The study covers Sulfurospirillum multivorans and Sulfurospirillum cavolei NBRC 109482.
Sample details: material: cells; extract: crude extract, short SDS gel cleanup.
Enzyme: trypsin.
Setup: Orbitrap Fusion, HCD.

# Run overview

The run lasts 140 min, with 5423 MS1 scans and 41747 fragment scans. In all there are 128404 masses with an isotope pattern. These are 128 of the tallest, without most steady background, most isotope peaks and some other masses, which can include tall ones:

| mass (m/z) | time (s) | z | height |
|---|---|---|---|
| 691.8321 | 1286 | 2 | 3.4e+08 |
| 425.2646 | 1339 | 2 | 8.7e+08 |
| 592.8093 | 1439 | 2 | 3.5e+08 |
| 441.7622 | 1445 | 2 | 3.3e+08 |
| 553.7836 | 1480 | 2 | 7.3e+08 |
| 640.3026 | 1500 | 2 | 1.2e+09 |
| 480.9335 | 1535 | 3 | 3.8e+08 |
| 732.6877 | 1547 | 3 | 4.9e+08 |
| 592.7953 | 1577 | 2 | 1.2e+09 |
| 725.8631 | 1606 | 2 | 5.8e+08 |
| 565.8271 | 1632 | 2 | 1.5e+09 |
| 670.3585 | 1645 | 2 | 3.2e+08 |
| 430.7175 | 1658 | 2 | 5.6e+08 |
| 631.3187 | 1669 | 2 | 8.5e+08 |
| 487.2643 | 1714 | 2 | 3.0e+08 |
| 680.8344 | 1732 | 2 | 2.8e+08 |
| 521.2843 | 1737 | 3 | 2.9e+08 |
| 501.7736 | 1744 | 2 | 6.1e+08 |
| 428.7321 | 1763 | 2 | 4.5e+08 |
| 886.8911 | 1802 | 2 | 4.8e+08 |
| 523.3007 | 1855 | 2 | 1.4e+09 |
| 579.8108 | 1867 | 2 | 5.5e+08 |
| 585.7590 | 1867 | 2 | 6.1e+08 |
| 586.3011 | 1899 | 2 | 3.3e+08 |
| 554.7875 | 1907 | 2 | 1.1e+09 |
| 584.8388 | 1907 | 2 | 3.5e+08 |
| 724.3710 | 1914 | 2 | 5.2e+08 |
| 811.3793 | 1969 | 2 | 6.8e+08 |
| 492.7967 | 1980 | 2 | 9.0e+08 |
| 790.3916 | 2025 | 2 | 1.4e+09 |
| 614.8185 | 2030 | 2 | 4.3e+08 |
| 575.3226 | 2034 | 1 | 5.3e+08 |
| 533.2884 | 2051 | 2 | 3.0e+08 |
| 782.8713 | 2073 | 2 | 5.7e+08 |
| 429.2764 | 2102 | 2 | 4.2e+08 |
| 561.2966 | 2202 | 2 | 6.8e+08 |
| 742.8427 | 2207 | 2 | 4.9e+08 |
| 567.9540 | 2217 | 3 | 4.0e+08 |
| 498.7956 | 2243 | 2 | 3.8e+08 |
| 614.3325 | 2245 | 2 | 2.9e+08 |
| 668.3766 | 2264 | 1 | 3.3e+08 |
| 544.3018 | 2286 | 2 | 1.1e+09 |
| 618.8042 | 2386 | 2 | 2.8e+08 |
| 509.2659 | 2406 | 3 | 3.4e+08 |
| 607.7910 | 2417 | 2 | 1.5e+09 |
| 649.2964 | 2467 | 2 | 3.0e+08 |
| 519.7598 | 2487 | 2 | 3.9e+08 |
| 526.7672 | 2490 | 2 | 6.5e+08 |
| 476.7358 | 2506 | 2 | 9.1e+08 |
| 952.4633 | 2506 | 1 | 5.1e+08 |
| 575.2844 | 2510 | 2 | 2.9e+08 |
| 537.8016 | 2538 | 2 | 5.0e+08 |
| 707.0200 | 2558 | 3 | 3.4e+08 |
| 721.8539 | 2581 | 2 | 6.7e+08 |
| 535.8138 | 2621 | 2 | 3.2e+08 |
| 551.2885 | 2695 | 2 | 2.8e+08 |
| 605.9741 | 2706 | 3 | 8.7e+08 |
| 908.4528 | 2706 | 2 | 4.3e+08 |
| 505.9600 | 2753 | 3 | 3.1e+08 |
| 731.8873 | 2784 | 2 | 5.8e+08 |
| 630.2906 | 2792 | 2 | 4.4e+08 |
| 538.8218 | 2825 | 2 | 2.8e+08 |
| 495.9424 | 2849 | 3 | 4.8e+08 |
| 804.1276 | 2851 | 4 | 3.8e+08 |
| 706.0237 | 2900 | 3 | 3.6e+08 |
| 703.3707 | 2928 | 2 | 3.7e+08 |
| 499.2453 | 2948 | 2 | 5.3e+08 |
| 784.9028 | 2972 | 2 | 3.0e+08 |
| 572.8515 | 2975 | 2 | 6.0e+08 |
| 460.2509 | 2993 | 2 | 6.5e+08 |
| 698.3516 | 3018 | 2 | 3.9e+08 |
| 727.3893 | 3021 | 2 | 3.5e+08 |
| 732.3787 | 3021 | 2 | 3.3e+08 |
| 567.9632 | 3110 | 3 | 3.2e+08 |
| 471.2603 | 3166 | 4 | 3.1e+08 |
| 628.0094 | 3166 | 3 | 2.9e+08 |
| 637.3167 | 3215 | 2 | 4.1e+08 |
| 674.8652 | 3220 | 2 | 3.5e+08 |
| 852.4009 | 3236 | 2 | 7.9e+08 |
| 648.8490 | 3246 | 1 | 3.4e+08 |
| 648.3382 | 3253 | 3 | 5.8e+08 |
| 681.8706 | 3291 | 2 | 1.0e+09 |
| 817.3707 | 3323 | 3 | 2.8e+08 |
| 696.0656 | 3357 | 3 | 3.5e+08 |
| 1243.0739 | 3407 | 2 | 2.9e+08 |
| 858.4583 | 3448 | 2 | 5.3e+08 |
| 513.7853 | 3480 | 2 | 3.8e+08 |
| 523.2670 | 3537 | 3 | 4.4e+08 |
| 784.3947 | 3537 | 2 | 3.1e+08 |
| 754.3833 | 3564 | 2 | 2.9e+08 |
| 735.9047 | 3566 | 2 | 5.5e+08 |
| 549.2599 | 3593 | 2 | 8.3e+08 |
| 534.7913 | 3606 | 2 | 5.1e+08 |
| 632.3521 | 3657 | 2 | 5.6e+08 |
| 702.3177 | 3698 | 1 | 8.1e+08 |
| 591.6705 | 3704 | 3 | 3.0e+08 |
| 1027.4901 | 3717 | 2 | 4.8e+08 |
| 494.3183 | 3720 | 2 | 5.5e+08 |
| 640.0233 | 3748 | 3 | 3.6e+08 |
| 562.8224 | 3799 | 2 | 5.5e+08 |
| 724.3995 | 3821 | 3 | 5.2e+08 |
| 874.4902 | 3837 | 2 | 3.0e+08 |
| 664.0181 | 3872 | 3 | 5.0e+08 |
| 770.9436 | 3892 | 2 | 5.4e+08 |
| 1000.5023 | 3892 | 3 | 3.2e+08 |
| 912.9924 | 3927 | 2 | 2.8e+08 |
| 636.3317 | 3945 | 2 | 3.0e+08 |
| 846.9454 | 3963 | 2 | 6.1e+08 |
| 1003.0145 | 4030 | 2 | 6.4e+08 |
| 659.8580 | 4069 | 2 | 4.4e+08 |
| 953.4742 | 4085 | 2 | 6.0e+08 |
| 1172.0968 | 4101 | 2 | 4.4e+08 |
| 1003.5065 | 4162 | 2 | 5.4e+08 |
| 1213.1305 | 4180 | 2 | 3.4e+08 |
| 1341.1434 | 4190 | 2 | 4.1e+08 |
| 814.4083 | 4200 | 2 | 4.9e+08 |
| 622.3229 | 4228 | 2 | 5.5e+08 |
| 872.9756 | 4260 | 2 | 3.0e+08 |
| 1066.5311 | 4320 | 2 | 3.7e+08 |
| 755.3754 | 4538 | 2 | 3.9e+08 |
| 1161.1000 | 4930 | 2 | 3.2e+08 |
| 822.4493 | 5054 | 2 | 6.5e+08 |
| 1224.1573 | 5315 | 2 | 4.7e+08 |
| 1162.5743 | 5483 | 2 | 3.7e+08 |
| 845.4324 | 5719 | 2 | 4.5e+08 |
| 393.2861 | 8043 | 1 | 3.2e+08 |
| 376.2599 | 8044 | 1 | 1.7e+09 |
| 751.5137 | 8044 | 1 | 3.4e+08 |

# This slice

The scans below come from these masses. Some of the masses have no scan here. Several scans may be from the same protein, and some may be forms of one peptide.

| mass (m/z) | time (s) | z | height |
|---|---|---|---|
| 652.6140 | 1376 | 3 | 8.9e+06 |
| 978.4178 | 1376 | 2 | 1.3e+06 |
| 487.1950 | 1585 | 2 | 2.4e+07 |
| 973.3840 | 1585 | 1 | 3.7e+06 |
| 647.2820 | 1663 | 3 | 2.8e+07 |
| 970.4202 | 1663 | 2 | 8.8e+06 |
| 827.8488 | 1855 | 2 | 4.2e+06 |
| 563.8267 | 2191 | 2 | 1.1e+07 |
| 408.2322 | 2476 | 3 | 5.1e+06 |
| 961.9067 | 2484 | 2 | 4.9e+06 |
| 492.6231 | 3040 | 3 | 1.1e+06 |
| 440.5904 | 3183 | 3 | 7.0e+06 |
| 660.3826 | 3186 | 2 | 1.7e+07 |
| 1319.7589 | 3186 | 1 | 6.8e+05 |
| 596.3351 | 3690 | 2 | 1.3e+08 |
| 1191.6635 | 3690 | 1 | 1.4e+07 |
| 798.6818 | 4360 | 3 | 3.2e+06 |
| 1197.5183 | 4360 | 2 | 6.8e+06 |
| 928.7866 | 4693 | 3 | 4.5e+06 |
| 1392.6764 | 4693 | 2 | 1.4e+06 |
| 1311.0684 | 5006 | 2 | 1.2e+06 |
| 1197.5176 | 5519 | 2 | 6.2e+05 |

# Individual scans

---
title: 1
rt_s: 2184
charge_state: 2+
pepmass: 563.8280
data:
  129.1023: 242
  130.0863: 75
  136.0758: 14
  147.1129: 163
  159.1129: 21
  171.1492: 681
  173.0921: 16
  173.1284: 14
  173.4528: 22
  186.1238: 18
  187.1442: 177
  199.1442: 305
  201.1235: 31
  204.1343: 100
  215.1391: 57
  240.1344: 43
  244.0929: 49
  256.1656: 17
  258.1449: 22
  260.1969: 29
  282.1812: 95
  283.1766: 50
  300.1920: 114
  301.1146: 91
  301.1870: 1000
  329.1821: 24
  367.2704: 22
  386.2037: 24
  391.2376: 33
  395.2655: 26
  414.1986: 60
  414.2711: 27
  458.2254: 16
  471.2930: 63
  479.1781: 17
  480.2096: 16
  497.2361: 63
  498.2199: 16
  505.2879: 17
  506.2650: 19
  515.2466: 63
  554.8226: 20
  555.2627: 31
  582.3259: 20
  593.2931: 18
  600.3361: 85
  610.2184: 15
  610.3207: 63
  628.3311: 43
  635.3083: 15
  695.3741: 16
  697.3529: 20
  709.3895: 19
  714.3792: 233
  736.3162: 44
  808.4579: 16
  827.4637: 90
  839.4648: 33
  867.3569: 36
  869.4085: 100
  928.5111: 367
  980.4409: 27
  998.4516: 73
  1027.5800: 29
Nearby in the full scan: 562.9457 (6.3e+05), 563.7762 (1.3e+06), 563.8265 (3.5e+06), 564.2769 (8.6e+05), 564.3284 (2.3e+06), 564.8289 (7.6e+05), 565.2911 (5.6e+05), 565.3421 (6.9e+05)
Best hit: VVTINEGIPGK
Match probability: 0.99
Identified fragments: y1 147.1129 | y2 204.1343 | y3 301.1870 | y4 414.2711 | y5 471.2930 | y6 600.3361 | y7 714.3792 | y8 827.4637 | y9 928.5111 | y10 1027.5800 | b2 199.1442 | b3 300.1920 | y1-H2O 129.1023 | y1-NH3 130.0863 | y2-H2O 186.1238 | y3-H2O 283.1766 | y6-H2O 582.3259 | y7-NH3 697.3529 | y10-H2O++ 505.2879 | b3-H2O 282.1812 | b4-H2O 395.2655 | b7-H2O 695.3741 | b8-H2O 808.4579 | a2 171.1492 | parent-H2O++ 554.8226 | int(VT-CO) 173.1284 | int(TI-CO) 187.1442 | int(VT) 201.1235 | int(TI) 215.1391 | int(NE) 244.0929 | int(NEG) 301.1146 | int(TIN) 329.1821 | int(INEG) 414.1986 | int(TINE) 458.2254
Looks chimeric with: KESFEDMIK/2 at m/z 563.78, with b2 258.1449 | y2 260.1969 | y3 391.2376 | y4 506.2650 | y5 635.3083 | b6 736.3162 | b7 867.3569 | y7 869.4085 | b8 980.4409 | y8 998.4516

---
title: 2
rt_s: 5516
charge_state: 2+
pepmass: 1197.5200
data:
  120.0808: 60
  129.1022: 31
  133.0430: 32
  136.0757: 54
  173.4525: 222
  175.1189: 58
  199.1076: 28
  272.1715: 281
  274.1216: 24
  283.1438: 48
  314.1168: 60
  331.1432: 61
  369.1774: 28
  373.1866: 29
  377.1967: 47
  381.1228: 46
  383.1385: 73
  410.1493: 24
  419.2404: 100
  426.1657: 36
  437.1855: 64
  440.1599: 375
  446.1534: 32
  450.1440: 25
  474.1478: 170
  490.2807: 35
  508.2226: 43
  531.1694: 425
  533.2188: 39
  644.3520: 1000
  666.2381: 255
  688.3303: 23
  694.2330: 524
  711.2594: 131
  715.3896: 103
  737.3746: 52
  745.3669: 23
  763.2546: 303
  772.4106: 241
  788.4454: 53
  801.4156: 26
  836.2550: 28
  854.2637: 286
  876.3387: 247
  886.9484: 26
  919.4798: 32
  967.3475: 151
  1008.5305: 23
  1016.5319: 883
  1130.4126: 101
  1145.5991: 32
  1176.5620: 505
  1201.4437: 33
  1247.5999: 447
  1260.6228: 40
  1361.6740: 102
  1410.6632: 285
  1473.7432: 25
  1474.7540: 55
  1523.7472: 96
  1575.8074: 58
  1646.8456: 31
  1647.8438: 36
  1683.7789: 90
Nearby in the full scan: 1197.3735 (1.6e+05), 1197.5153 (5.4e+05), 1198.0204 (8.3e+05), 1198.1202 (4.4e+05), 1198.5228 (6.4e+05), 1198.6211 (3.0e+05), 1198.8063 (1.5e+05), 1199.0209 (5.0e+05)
Best hit: C(cam)IGC(cam)GYC(cam)LYAC(cam)PFGAPQFPR
Match probability: 0.99
Identified fragments: y1 175.1189 | y2 272.1715 | y3 419.2404 | y5 644.3520 | y6 715.3896 | y7 772.4106 | y8 919.4798 | y9 1016.5319 | y10 1176.5620 | y11 1247.5999 | y12 1410.6632 | y13 1523.7472 | y14 1683.7789 | b2 274.1216 | b3 331.1432 | b6 711.2594 | a1 133.0430 | int(PQF) 373.1866 | int(C(cam)GY) 381.1228 | int(YC(cam)L) 437.1855 | int(C(cam)LYA) 508.2226 | F immonium 120.0808 | Y immonium 136.0757

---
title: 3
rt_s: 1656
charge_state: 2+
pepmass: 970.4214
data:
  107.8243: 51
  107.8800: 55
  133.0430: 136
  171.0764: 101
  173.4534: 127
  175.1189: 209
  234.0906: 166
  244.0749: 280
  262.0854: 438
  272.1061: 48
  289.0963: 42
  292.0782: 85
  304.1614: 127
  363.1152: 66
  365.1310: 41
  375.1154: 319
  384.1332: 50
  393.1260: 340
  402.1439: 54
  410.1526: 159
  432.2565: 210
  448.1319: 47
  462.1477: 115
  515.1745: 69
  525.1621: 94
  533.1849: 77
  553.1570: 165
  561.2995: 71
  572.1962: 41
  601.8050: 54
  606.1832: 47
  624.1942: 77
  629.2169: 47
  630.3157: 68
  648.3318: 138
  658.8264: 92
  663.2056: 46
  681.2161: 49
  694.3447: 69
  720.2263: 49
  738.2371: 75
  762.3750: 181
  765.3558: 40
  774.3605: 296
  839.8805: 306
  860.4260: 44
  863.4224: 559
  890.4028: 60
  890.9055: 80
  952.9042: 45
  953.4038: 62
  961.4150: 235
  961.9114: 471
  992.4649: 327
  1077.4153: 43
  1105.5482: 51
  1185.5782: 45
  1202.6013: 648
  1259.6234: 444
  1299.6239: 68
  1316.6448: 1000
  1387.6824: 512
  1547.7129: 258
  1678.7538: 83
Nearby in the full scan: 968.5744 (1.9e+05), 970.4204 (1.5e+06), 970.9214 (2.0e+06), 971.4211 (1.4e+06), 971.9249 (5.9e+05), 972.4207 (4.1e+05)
Best hit: C(cam)TMC(cam)AGGPLETNSEKER
Match probability: 0.99
Identified fragments: y1 175.1189 | y2 304.1614 | y3 432.2565 | y4 561.2995 | y5 648.3318 | y6 762.3750 | y7 863.4224 | y8 992.4649 | y9 1105.5482 | y10 1202.6013 | y10++ 601.8050 | y11 1259.6234 | y11++ 630.3157 | y12 1316.6448 | y12++ 658.8264 | y13 1387.6824 | y13++ 694.3447 | y14 1547.7129 | y14++ 774.3605 | y15 1678.7538 | y15++ 839.8805 | y16++ 890.4028 | b2 262.0854 | b3 393.1260 | b4 553.1570 | b5 624.1942 | b6 681.2161 | b7 738.2371 | b10 1077.4153 | y10-NH3 1185.5782 | y12-NH3 1299.6239 | y14-H2O++ 765.3558 | b2-H2O 244.0749 | b3-H2O 375.1154 | b5-H2O 606.1832 | b6-H2O 663.2056 | b7-H2O 720.2263 | a1 133.0430 | a2 234.0906 | a3 365.1310 | a4 525.1621 | parent-H2O++ 961.4150 | parent-NH3++ 961.9114 | int(C(cam)AG) 289.0963 | int(MC(cam)) 292.0782 | int(MC(cam)A) 363.1152 | y16++ M+1 890.9055

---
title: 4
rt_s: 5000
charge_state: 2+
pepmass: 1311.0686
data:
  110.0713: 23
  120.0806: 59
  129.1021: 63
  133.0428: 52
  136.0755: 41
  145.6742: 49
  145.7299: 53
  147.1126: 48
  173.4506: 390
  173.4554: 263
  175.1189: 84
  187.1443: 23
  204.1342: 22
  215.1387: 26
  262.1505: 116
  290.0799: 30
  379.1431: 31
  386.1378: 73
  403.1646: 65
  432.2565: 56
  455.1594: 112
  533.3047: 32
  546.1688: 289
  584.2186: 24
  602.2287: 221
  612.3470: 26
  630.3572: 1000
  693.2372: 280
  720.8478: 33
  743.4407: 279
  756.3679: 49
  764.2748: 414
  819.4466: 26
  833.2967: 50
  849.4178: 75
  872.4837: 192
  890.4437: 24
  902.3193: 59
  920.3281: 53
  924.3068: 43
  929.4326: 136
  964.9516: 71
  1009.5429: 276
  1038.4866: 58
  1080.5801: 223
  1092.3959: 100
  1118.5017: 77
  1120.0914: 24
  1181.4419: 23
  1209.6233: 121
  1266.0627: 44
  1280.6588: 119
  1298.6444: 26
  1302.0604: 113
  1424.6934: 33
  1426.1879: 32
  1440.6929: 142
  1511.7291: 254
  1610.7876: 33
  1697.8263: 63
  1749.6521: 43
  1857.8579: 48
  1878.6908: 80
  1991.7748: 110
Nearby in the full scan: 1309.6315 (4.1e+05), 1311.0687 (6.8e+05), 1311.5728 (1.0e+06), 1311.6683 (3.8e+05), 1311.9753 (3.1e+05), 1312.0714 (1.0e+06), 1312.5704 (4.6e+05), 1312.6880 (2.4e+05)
Best hit: C(pyrocam)IEC(cam)FAC(cam)SVAC(cam)AEAHELPTGISR
Match probability: 0.70
Identified fragments: y1 175.1189 | y2 262.1505 | y4 432.2565 | y5 533.3047 | y6 630.3572 | y7 743.4407 | y8 872.4837 | y9 1009.5429 | y10 1080.5801 | y11 1209.6233 | y12 1280.6588 | y13 1440.6929 | y13++ 720.8478 | y14 1511.7291 | y14++ 756.3679 | y15 1610.7876 | y16 1697.8263 | y16++ 849.4178 | y17 1857.8579 | y17++ 929.4326 | y18++ 964.9516 | y19++ 1038.4866 | y20++ 1118.5017 | b3 386.1378 | b4 546.1688 | b5 693.2372 | b6 764.2748 | b7 924.3068 | b10 1181.4419 | b15 1749.6521 | b16 1878.6908 | b17 1991.7748 | y6-H2O 612.3470 | b9-H2O 1092.3959 | parent-H2O++ 1302.0604 | int(EC(cam)) 290.0799 | int(C(cam)FA) 379.1431 | int(IEC(cam)) 403.1646 | H immonium 110.0713 | F immonium 120.0806 | C(cam) immonium 133.0428

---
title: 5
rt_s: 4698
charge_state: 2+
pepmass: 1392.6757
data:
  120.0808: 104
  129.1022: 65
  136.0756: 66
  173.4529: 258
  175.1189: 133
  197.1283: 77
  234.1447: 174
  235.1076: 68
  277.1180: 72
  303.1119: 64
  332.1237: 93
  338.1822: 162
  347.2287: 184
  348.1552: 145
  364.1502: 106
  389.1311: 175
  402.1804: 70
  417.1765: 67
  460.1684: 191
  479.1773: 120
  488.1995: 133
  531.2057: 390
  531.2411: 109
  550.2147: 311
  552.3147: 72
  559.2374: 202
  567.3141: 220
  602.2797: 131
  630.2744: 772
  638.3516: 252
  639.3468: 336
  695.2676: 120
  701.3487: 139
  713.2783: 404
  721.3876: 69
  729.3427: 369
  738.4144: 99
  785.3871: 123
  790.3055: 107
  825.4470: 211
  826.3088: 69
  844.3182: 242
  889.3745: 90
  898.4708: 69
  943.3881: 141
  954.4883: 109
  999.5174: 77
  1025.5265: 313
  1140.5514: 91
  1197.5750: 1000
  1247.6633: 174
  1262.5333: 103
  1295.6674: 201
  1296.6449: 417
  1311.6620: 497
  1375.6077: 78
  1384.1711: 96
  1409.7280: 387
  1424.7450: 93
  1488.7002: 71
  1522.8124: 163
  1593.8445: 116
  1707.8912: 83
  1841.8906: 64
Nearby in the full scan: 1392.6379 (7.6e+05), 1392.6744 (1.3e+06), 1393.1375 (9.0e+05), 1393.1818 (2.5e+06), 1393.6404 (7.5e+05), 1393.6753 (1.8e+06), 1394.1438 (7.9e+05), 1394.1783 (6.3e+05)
Best hit: VPMC(cam)AAVC(cam)STNALLVGDAESVSTIYR
Match probability: 0.99
Identified fragments: y1 175.1189 | y2 338.1822 | y4 552.3147 | y5 639.3468 | y6 738.4144 | y7 825.4470 | y8 954.4883 | y9 1025.5265 | y10 1140.5514 | y11 1197.5750 | y12 1296.6449 | y13 1409.7280 | y14 1522.8124 | y15 1593.8445 | y16 1707.8912 | b2 197.1283 | b4 488.1995 | b5 559.2374 | b6 630.2744 | b7 729.3427 | b8 889.3745 | b12 1262.5333 | b13 1375.6077 | b14 1488.7002 | y6-NH3 721.3876 | a5 531.2411 | a6 602.2797 | a7 701.3487 | parent-NH3++ 1384.1711 | int(C(cam)AA) 303.1119 | int(PMC(cam)) 389.1311 | int(C(cam)AAV) 402.1804 | int(PMC(cam)A) 460.1684 | int(PMC(cam)AA) 531.2057 | Y immonium 136.0756

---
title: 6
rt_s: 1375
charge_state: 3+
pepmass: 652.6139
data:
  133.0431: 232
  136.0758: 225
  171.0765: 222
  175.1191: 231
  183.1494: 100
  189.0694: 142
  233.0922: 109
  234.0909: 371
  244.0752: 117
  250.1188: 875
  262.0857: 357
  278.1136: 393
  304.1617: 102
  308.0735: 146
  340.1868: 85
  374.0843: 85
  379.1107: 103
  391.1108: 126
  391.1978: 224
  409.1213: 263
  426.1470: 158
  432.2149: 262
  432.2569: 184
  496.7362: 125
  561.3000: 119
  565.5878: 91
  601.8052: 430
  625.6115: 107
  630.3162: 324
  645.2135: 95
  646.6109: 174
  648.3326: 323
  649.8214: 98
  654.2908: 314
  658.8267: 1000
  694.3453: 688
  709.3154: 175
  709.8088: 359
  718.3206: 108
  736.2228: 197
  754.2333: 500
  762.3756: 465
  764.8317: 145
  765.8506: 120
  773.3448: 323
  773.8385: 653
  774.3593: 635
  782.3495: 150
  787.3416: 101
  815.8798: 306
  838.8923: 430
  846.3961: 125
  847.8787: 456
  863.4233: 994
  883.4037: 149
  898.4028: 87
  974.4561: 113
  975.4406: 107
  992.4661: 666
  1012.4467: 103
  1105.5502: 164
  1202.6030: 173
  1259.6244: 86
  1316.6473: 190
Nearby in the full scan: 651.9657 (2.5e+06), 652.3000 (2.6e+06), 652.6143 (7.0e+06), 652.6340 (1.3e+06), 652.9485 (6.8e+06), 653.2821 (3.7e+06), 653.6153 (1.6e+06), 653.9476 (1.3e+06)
Compared with scan 3, the neutral mass is about 15.99 Da heavier. The peaks in common include scan 3's y10, y10++, y11, y11++, y12, y12++, y13++ and y14++. Moved by the same mass, divided by the ion's charge: that scan's b3 to 409.1213, b7 to 754.2333, y15++ to 847.8787, y16++ to 898.4028.
Best hit: C(cam)TM(ox)C(cam)AGGPLETNSEKER
Match probability: 0.99
Identified fragments: y1 175.1191 | y2 304.1617 | y3 432.2569 | y4 561.3000 | y5 648.3326 | y6 762.3756 | y7 863.4233 | y7++ 432.2149 | y8 992.4661 | y8++ 496.7362 | y9 1105.5502 | y10 1202.6030 | y10++ 601.8052 | y11 1259.6244 | y11++ 630.3162 | y12 1316.6473 | y12++ 658.8267 | y13++ 694.3453 | y14++ 774.3593 | y15++ 847.8787 | y15+++ 565.5878 | y16++ 898.4028 | b2 262.0857 | b3 409.1213 | b7 754.2333 | y7-NH3 846.3961 | y8-H2O 974.4561 | y8-NH3 975.4406 | y12-H2O++ 649.8214 | y14-NH3++ 765.8506 | y15-CH4SO++ 815.8798 | b2-H2O 244.0752 | b3-H2O 391.1108 | b7-H2O 736.2228 | a1 133.0431 | a2 234.0909 | parent-H2O+++ 646.6109 | int(M(ox)C(cam)) 308.0735 | int(PLE) 340.1868 | int(M(ox)C(cam)A) 379.1107

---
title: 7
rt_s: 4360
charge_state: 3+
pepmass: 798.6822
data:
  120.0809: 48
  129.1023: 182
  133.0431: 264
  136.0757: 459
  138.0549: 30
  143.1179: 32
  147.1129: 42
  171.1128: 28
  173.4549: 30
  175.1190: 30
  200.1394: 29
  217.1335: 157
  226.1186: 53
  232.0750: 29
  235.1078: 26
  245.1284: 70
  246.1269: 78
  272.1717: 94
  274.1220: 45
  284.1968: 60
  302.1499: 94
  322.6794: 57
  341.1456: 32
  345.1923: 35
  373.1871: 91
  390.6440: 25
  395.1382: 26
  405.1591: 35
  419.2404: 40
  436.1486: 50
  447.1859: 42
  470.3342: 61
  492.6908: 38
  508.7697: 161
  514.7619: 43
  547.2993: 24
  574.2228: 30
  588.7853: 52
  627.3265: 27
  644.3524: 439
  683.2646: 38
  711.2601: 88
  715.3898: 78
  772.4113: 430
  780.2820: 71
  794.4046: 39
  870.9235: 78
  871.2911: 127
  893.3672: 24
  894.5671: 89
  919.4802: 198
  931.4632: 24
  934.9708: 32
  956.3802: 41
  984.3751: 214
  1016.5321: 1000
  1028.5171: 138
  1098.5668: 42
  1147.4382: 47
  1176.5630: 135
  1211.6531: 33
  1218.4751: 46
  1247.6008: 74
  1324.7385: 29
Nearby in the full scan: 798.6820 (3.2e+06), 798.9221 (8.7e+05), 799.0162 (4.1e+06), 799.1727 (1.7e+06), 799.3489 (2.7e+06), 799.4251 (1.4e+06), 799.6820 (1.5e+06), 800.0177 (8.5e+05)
The same neutral mass as scan 2, in a different charge state, but 19 min earlier. Shared peaks include scan 2's y3, y5, y6, y7, y8, y9, y10 and y11.
Best hit: C(cam)IGC(cam)GYC(cam)LYAC(cam)PFGAPQFPR
Match probability: 0.99
Identified fragments: y1 175.1190 | y2 272.1717 | y3 419.2404 | y4 547.2993 | y5 644.3524 | y5++ 322.6794 | y6 715.3898 | y7 772.4113 | y8 919.4802 | y9 1016.5321 | y9++ 508.7697 | y10 1176.5630 | y10++ 588.7853 | y11 1247.6008 | b2 274.1220 | b6 711.2601 | b7 871.2911 | b8 984.3751 | b9 1147.4382 | b10 1218.4751 | y5-NH3 627.3265 | a1 133.0431 | a2 246.1269 | a6 683.2646 | a8 956.3802 | int(IG-CO) 143.1179 | int(IG) 171.1128 | int(PF-CO) 217.1335 | int(PQ) 226.1186 | int(AC(cam)) 232.0750 | int(YA) 235.1078 | int(PF) 245.1284 | int(PFG) 302.1499 | int(PQF) 373.1871 | int(YAC(cam)) 395.1382 | int(C(cam)PF) 405.1591 | F immonium 120.0809 | Y immonium 136.0757

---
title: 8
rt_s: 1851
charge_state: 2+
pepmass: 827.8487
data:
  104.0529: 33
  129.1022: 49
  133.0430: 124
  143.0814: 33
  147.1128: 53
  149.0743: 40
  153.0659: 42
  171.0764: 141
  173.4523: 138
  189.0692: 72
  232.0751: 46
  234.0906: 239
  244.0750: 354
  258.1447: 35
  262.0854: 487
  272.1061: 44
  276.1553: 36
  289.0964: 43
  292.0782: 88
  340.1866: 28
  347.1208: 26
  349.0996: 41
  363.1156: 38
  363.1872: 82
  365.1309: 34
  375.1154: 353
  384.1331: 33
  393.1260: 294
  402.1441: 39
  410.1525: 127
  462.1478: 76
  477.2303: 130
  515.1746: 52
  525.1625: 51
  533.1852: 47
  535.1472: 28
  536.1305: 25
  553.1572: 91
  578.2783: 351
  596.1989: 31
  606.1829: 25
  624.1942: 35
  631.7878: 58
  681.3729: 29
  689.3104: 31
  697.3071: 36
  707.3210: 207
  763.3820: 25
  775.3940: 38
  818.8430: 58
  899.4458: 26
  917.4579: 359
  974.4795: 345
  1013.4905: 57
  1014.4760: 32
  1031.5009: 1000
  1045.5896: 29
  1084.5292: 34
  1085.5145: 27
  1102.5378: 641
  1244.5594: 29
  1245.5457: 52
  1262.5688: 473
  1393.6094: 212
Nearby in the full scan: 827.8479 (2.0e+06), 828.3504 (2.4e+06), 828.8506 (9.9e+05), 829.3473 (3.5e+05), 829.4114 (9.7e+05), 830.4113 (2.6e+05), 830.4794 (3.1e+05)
Relative to scan 3, the neutral mass is about 285.15 Da lighter. Shared peaks include that scan's b2, b3, b4 and b5. Shifted by that mass: that scan's y3 to 147.1128 (y1 here), y4 to 276.1553 (y2 here), y5 to 363.1872 (y3 here), y6 to 477.2303 (y4 here), y7 to 578.2783 (y5 here).
Best hit: C(cam)TMC(cam)AGGPLETNSEK
Match probability: 0.99
Identified fragments: y1 147.1128 | y2 276.1553 | y3 363.1872 | y4 477.2303 | y5 578.2783 | y6 707.3210 | y8 917.4579 | y9 974.4795 | y10 1031.5009 | y11 1102.5378 | y12 1262.5688 | y12++ 631.7878 | y13 1393.6094 | y13++ 697.3071 | b2 262.0854 | b3 393.1260 | b4 553.1572 | b5 624.1942 | y1-H2O 129.1022 | y2-H2O 258.1447 | y6-H2O 689.3104 | y8-H2O 899.4458 | y10-H2O 1013.4905 | y10-NH3 1014.4760 | y11-H2O 1084.5292 | y11-NH3 1085.5145 | y12-H2O 1244.5594 | y12-NH3 1245.5457 | b2-H2O 244.0750 | b3-H2O 375.1154 | b4-H2O 535.1472 | b5-H2O 606.1829 | a1 133.0430 | a2 234.0906 | a3 365.1309 | a4 525.1625 | a5 596.1989 | parent-H2O++ 818.8430 | int(C(cam)A) 232.0751 | int(C(cam)AG) 289.0964 | int(MC(cam)) 292.0782 | int(PLE) 340.1866 | int(MC(cam)A) 363.1156 | M immonium 104.0529

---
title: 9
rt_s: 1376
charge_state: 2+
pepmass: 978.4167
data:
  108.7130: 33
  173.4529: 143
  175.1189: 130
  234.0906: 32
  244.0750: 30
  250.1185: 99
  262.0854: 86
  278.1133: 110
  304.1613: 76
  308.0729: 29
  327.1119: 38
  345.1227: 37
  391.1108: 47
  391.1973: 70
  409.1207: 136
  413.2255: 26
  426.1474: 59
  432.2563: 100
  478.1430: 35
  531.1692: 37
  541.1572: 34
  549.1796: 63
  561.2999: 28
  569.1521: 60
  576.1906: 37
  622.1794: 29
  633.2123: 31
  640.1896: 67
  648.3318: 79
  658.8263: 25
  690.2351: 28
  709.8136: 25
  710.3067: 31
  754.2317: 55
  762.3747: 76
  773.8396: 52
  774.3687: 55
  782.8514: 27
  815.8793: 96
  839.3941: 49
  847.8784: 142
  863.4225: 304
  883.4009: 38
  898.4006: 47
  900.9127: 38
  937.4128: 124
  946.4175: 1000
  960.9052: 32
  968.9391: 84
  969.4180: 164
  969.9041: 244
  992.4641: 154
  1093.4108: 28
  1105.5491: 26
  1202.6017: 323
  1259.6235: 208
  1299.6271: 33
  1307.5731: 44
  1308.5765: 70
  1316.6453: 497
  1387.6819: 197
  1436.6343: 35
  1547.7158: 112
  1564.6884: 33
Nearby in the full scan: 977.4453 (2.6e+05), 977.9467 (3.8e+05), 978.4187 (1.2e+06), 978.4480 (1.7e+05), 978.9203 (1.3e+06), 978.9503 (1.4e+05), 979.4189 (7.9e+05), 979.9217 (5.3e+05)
Same neutral mass as scan 6, at another charge and at about the same time. Recurring here: that scan's y8, y9, y10, y11, y12, y12++, y15++ and y16++.
Best hit: C(cam)TM(ox)C(cam)AGGPLETNSEKER
Match probability: 0.99
Identified fragments: y1 175.1189 | y2 304.1613 | y3 432.2563 | y4 561.2999 | y5 648.3318 | y6 762.3747 | y7 863.4225 | y8 992.4641 | y9 1105.5491 | y10 1202.6017 | y11 1259.6235 | y12 1316.6453 | y12++ 658.8263 | y13 1387.6819 | y14 1547.7158 | y15++ 847.8784 | y16++ 898.4006 | b2 262.0854 | b3 409.1207 | b4 569.1521 | b5 640.1896 | b7 754.2317 | b10 1093.4108 | y12-NH3 1299.6271 | y15-CH4SO++ 815.8793 | b2-H2O 244.0750 | b3-CH4SO 345.1227 | b3-H2O 391.1108 | b5-CH4SO 576.1906 | b5-H2O 622.1794 | b6-CH4SO 633.2123 | b7-CH4SO 690.2351 | a2 234.0906 | a4 541.1572 | parent-CH4SO++ 946.4175 | parent-H2O++ 969.4180 | parent-NH3++ 969.9041 | int(M(ox)C(cam)) 308.0729

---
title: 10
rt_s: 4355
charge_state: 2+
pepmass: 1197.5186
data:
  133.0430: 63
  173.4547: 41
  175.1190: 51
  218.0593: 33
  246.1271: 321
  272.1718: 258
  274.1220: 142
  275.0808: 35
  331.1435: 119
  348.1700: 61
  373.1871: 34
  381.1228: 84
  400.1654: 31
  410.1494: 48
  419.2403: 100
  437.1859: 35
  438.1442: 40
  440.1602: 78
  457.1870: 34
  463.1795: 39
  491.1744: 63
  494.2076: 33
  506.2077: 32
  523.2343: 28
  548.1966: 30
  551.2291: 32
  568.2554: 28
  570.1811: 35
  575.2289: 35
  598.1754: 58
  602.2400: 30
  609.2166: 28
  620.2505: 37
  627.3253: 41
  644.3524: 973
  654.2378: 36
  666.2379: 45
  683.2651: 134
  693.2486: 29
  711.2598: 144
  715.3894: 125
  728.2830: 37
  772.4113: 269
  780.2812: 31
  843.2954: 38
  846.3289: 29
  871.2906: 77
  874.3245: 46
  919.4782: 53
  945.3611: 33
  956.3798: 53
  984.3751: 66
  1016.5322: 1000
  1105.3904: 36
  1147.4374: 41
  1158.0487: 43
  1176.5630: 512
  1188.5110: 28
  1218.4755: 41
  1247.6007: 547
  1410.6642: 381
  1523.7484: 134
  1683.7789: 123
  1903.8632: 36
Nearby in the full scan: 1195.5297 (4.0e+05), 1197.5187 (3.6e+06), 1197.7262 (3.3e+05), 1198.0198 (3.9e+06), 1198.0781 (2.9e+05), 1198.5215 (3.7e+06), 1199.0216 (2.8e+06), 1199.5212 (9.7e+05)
The same neutral mass as scan 7, in a different charge state and at about the same time. Shared peaks include that scan's y3, y5, y6, y7, y8, y9, y10 and y11.
Best hit: C(cam)IGC(cam)GYC(cam)LYAC(cam)PFGAPQFPR
Match probability: 0.99
Identified fragments: y1 175.1190 | y2 272.1718 | y3 419.2403 | y5 644.3524 | y6 715.3894 | y7 772.4113 | y8 919.4782 | y9 1016.5322 | y10 1176.5630 | y11 1247.6007 | y12 1410.6642 | y13 1523.7484 | y14 1683.7789 | y16 1903.8632 | b2 274.1220 | b3 331.1435 | b4 491.1744 | b5 548.1966 | b6 711.2598 | b7 871.2906 | b8 984.3751 | b9 1147.4374 | b10 1218.4755 | y5-NH3 627.3253 | b6-H2O 693.2486 | a1 133.0430 | a2 246.1271 | a4 463.1795 | a6 683.2651 | a7 843.2954 | a8 956.3798 | parent-H2O++ 1188.5110 | int(GC(cam)) 218.0593 | int(GC(cam)G) 275.0808 | int(PQF) 373.1871 | int(C(cam)GY) 381.1228 | int(YC(cam)L) 437.1859 | int(GC(cam)GY) 438.1442 | int(GYC(cam)L) 494.2076

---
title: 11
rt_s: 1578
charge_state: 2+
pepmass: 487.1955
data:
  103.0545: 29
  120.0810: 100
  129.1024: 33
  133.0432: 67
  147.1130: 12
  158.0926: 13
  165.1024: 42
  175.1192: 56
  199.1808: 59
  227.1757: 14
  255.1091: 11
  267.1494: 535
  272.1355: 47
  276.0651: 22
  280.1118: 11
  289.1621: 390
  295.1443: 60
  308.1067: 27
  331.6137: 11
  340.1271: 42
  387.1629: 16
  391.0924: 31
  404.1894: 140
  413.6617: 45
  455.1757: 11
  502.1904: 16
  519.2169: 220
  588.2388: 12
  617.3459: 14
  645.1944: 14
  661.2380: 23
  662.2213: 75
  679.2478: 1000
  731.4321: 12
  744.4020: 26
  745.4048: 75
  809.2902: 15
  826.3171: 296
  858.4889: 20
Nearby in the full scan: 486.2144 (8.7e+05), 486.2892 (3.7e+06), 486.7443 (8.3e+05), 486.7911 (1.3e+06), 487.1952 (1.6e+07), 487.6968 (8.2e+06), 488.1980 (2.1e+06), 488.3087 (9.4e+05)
Best hit: FFC(cam)DDNR
Match probability: 0.99
Identified fragments: y1 175.1192 | y2 289.1621 | y3 404.1894 | y4 519.2169 | y5 679.2478 | y5++ 340.1271 | y6 826.3171 | y6++ 413.6617 | b2 295.1443 | b3 455.1757 | y1-NH3 158.0926 | y2-NH3 272.1355 | y3-NH3 387.1629 | y4-NH3 502.1904 | y5-H2O 661.2380 | y5-NH3 662.2213 | y5-NH3++ 331.6137 | y6-NH3 809.2902 | a2 267.1494 | int(C(cam)D) 276.0651 | int(FC(cam)-CO) 280.1118 | int(FC(cam)) 308.1067 | int(C(cam)DD) 391.0924 | F immonium 120.0810 | C(cam) immonium 133.0432

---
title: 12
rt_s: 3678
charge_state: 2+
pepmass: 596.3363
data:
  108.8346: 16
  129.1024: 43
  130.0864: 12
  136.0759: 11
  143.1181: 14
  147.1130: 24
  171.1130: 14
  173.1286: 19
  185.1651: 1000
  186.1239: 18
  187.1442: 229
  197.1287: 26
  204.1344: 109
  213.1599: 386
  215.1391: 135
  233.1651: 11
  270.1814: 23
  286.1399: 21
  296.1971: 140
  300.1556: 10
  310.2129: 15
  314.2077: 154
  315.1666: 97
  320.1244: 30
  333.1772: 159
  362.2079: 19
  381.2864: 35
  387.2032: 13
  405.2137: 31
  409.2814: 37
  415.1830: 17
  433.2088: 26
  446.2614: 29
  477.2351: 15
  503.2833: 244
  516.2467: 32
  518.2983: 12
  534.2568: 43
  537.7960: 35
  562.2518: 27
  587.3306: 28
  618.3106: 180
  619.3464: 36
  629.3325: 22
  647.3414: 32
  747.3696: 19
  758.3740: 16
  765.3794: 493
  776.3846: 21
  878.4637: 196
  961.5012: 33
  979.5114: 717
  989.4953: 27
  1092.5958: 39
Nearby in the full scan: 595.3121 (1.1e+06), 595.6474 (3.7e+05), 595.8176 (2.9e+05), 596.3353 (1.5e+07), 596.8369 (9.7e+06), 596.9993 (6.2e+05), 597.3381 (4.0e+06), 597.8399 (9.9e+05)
Best hit: VITLFDGIEGK
Match probability: 0.99
Identified fragments: y1 147.1130 | y2 204.1344 | y3 333.1772 | y4 446.2614 | y5 503.2833 | y6 618.3106 | y7 765.3794 | y8 878.4637 | y9 979.5114 | y10 1092.5958 | b2 213.1599 | b3 314.2077 | y1-H2O 129.1024 | y1-NH3 130.0864 | y2-H2O 186.1239 | y3-H2O 315.1666 | y7-H2O 747.3696 | y9-H2O 961.5012 | y10-H2O++ 537.7960 | b3-H2O 296.1971 | b4-H2O 409.2814 | a2 185.1651 | parent-H2O++ 587.3306 | int(GI-CO) 143.1181 | int(GI) 171.1130 | int(IT-CO) 187.1442 | int(IT-H2O) 197.1287 | int(IT) 215.1391 | int(DGI) 286.1399 | int(GIE) 300.1556 | int(FDG) 320.1244 | int(TLF) 362.2079 | int(DGIE) 415.1830 | int(LFDG) 433.2088 | int(TLFD) 477.2351

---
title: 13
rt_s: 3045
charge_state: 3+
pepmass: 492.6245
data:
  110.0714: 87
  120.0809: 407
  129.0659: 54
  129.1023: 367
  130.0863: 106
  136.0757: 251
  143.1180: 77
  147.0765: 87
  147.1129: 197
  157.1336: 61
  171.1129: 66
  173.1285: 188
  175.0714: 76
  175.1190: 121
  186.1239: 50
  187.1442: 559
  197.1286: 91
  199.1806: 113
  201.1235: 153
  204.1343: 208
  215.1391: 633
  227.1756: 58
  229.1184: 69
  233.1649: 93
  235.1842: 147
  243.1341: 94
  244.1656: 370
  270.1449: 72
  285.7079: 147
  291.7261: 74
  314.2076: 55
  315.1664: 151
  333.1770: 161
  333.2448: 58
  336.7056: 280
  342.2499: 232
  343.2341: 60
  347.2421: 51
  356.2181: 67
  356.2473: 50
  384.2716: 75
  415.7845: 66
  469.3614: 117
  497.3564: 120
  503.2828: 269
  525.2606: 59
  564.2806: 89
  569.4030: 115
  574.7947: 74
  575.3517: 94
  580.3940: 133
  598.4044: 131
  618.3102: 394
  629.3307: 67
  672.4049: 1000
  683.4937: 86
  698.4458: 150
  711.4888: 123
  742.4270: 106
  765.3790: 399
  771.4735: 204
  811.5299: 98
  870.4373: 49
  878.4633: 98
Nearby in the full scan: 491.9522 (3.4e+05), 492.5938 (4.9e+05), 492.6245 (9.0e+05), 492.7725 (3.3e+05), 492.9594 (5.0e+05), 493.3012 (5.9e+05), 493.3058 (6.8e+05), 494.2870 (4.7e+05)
Compared with scan 12, the neutral mass is about 284.19 Da heavier. Recurring here: scan 12's y1, y2, y3, y5, y6, y7 and y8. Shifted by that mass: that scan's b2 to 497.3564 (b4 here), b3 to 598.4044 (b5 here).
Best hit: RKVITLFDGIEGK
Match probability: 0.99
Identified fragments: y1 147.1129 | y2 204.1343 | y3 333.1770 | y5 503.2828 | y6 618.3102 | y7 765.3790 | y8 878.4633 | b3 384.2716 | b4 497.3564 | b5 598.4044 | b6 711.4888 | b6++ 356.2473 | y1-H2O 129.1023 | y1-NH3 130.0863 | y2-H2O 186.1239 | y3-H2O 315.1664 | b5-H2O 580.3940 | b6-H2O++ 347.2421 | a4 469.3614 | a6 683.4937 | int(VIT) 314.2076 | F immonium 120.0809

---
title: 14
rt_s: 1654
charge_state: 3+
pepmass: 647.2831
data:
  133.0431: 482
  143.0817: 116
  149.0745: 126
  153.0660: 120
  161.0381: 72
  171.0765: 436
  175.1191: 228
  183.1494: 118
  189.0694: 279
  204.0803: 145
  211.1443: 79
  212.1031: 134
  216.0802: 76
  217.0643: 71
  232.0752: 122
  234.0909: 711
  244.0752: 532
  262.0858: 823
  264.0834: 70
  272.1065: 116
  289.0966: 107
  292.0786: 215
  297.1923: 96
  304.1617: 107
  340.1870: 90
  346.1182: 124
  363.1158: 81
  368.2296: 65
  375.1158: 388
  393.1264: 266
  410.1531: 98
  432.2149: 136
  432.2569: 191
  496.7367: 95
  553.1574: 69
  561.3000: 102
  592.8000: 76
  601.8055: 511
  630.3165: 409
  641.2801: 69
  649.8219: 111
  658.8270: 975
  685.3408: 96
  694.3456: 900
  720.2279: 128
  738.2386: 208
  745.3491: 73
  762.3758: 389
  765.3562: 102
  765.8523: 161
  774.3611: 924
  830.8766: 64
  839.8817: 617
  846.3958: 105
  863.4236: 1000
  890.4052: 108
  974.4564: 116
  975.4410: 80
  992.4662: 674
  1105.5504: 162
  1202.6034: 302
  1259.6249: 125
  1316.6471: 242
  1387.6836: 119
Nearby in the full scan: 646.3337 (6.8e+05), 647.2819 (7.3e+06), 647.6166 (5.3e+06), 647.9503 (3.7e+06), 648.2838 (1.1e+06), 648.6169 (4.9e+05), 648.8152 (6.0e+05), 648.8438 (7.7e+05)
The same neutral mass as scan 3, in a different charge state and at about the same time. The peaks in common include scan 3's y11++, y12, y12++, y13, y13++, y14++, y15++ and y16++.
Best hit: C(cam)TMC(cam)AGGPLETNSEKER
Match probability: 0.99
Identified fragments: y1 175.1191 | y2 304.1617 | y3 432.2569 | y4 561.3000 | y6 762.3758 | y7 863.4236 | y7++ 432.2149 | y8 992.4662 | y8++ 496.7367 | y9 1105.5504 | y10 1202.6034 | y10++ 601.8055 | y11 1259.6249 | y11++ 630.3165 | y12 1316.6471 | y12++ 658.8270 | y13 1387.6836 | y13++ 694.3456 | y14++ 774.3611 | y15++ 839.8817 | y16++ 890.4052 | b2 262.0858 | b3 393.1264 | b4 553.1574 | b7 738.2386 | y6-NH3 745.3491 | y7-NH3 846.3958 | y8-H2O 974.4564 | y8-NH3 975.4410 | y10-H2O++ 592.8000 | y12-H2O++ 649.8219 | y13-H2O++ 685.3408 | y14-H2O++ 765.3562 | y14-NH3++ 765.8523 | y15-H2O++ 830.8766 | b2-H2O 244.0752 | b3-H2O 375.1158 | b7-H2O 720.2279 | a1 133.0431 | a2 234.0909 | parent-H2O+++ 641.2801 | int(PL-CO) 183.1494 | int(C(cam)A-CO) 204.0803 | int(PL) 211.1443 | int(GGP) 212.1031 | int(C(cam)A) 232.0752 | int(MC(cam)-CO) 264.0834 | int(C(cam)AG) 289.0966 | int(MC(cam)) 292.0786 | int(PLE) 340.1870 | int(C(cam)AGG) 346.1182 | int(MC(cam)A) 363.1158

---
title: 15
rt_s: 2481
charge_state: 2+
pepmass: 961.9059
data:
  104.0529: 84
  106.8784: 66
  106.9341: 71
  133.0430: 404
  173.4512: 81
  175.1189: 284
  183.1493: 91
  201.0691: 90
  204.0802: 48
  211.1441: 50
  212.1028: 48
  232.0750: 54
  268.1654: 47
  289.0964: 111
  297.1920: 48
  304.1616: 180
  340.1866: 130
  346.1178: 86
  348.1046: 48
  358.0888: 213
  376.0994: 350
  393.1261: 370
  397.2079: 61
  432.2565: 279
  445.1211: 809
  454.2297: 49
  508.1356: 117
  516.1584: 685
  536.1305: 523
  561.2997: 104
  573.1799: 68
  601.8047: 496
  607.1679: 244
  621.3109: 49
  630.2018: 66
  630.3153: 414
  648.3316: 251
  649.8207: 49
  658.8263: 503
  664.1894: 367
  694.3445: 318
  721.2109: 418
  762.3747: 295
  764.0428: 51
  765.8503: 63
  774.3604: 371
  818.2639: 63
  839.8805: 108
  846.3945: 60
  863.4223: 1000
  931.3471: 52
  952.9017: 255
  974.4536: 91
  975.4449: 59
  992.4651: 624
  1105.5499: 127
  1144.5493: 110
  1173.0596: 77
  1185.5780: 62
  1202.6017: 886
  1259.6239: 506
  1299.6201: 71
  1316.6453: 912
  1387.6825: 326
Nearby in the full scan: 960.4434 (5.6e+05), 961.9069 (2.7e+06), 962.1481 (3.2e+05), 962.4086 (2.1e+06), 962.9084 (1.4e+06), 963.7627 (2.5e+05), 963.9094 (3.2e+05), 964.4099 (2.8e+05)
Against scan 14, the neutral mass is about 17.03 Da lighter. Recurring here: that scan's y11, y11++, y12, y12++, y13, y13++, y14++ and y15++. Shifted by that mass: scan 14's b3 to 376.0994, b4 to 536.1305, b7 to 721.2109.
Best hit: C(pyrocam)TMC(cam)AGGPLETNSEKER
Match probability: 0.75
Identified fragments: y1 175.1189 | y2 304.1616 | y3 432.2565 | y4 561.2997 | y5 648.3316 | y6 762.3747 | y7 863.4223 | y8 992.4651 | y9 1105.5499 | y10 1202.6017 | y10++ 601.8047 | y11 1259.6239 | y11++ 630.3153 | y12 1316.6453 | y12++ 658.8263 | y13 1387.6825 | y13++ 694.3445 | y14++ 774.3604 | y15++ 839.8805 | b3 376.0994 | b4 536.1305 | b5 607.1679 | b6 664.1894 | b7 721.2109 | b8 818.2639 | b9 931.3471 | y7-NH3 846.3945 | y8-H2O 974.4536 | y8-NH3 975.4449 | y10-NH3 1185.5780 | y11-H2O++ 621.3109 | y12-NH3 1299.6201 | y12-H2O++ 649.8207 | y14-NH3++ 765.8503 | b3-H2O 358.0888 | a3 348.1046 | a4 508.1356 | parent-H2O++ 952.9017 | int(PL-CO) 183.1493 | int(C(cam)A-CO) 204.0802 | int(PL) 211.1441 | int(GGP) 212.1028 | int(C(cam)A) 232.0750 | int(GPL) 268.1654 | int(C(cam)AG) 289.0964 | int(PLE) 340.1866 | int(C(cam)AGG) 346.1178 | int(TMC(cam)) 393.1261 | int(GPLE) 397.2079 | M immonium 104.0529 | C(cam) immonium 133.0430

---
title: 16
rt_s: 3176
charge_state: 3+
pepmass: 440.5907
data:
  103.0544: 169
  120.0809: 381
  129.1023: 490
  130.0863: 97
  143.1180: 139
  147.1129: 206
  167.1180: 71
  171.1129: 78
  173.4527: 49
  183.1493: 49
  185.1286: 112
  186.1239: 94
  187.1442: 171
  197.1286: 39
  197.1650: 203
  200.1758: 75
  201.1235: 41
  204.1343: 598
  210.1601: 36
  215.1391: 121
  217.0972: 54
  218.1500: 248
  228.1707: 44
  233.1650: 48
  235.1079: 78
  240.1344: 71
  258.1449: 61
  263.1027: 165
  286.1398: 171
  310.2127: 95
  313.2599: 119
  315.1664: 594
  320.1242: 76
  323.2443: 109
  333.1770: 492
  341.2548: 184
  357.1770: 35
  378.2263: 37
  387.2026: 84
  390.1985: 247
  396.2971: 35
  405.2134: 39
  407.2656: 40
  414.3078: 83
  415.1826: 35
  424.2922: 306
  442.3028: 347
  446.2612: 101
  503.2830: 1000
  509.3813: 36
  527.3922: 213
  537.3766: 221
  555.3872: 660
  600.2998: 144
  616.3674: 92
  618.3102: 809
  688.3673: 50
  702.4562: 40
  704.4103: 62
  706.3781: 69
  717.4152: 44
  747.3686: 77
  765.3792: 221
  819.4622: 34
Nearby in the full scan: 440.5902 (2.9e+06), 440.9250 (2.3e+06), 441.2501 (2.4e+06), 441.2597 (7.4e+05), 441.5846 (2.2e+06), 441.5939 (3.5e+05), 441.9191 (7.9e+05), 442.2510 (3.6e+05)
Against scan 12, the neutral mass is about 128.09 Da heavier. The peaks in common include scan 12's y1, y2, y3, y4, y5, y6 and y7. Shifted by that mass: scan 12's b2 to 341.2548 (b3 here), b3 to 442.3028 (b4 here).
Best hit: KVITLFDGIEGK
Match probability: 0.99
Identified fragments: y1 147.1129 | y2 204.1343 | y3 333.1770 | y4 446.2612 | y5 503.2830 | y6 618.3102 | y7 765.3792 | b2 228.1707 | b3 341.2548 | b4 442.3028 | b5 555.3872 | b6 702.4562 | y1-H2O 129.1023 | y1-NH3 130.0863 | y2-H2O 186.1239 | y3-H2O 315.1664 | y6-H2O 600.2998 | y7-H2O 747.3686 | b2-H2O 210.1601 | b3-H2O 323.2443 | b4-H2O 424.2922 | b5-H2O 537.3766 | a2 200.1758 | a3 313.2599 | a4 414.3078 | a5 527.3922 | int(GI-CO) 143.1180 | int(GI) 171.1129 | int(IT-CO) 187.1442 | int(IT-H2O) 197.1286 | int(IT) 215.1391 | int(FD-CO) 235.1079 | int(FD) 263.1027 | int(DGI) 286.1398 | int(FDG) 320.1242 | int(GIEG) 357.1770 | int(DGIE) 415.1826 | F immonium 120.0809

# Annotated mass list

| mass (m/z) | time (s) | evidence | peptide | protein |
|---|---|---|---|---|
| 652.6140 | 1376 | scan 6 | C(cam)TM(ox)C(cam)AGGPLETNSEKER | fdhB3 |
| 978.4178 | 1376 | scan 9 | C(cam)TM(ox)C(cam)AGGPLETNSEKER | fdhB3 |
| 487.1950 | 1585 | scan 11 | FFC(cam)DDNR | fdhB3 |
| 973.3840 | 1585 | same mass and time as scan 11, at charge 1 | FFC(cam)DDNR | fdhB3 |
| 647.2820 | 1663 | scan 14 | C(cam)TMC(cam)AGGPLETNSEKER | fdhB3 |
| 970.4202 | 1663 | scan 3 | C(cam)TMC(cam)AGGPLETNSEKER | fdhB3 |
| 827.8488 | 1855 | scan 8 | C(cam)TMC(cam)AGGPLETNSEK | fdhB3 |
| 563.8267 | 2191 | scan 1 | VVTINEGIPGK | a variant or close relative of fdhB3 |
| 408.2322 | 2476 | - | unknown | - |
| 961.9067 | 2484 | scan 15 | C(pyrocam)TMC(cam)AGGPLETNSEKER (uncertain) | fdhB3, if the peptide is right |
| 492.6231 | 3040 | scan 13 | RKVITLFDGIEGK | fdhB3 |
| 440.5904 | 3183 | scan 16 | KVITLFDGIEGK | fdhB3 |
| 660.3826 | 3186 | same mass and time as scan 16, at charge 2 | KVITLFDGIEGK | fdhB3 |
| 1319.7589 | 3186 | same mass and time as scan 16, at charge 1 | KVITLFDGIEGK | fdhB3 |
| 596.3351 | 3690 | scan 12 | VITLFDGIEGK | fdhB3 |
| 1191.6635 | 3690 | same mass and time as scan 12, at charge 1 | VITLFDGIEGK | fdhB3 |
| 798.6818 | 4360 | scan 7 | C(cam)IGC(cam)GYC(cam)LYAC(cam)PFGAPQFPR | fdhB3 |
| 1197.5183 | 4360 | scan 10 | C(cam)IGC(cam)GYC(cam)LYAC(cam)PFGAPQFPR | fdhB3 |
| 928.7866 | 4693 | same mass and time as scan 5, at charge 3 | VPMC(cam)AAVC(cam)STNALLVGDAESVSTIYR | fdhB3 |
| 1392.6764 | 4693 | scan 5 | VPMC(cam)AAVC(cam)STNALLVGDAESVSTIYR | fdhB3 |
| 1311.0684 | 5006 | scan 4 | C(pyrocam)IEC(cam)FAC(cam)SVAC(cam)AEAHELPTGISR (uncertain) | fdhB3, if the peptide is right |
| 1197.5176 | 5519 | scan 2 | C(cam)IGC(cam)GYC(cam)LYAC(cam)PFGAPQFPR | fdhB3 |

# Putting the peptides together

- Scans 1, 2, 3, 5, 6, 7, 8, 9, 10, 11, 12, 13, 14 and 16: 9 peptides of Ferredoxin (fdhB3, A0AA86ANS0) or of its close relatives. Scans 4 and 15 may belong here too.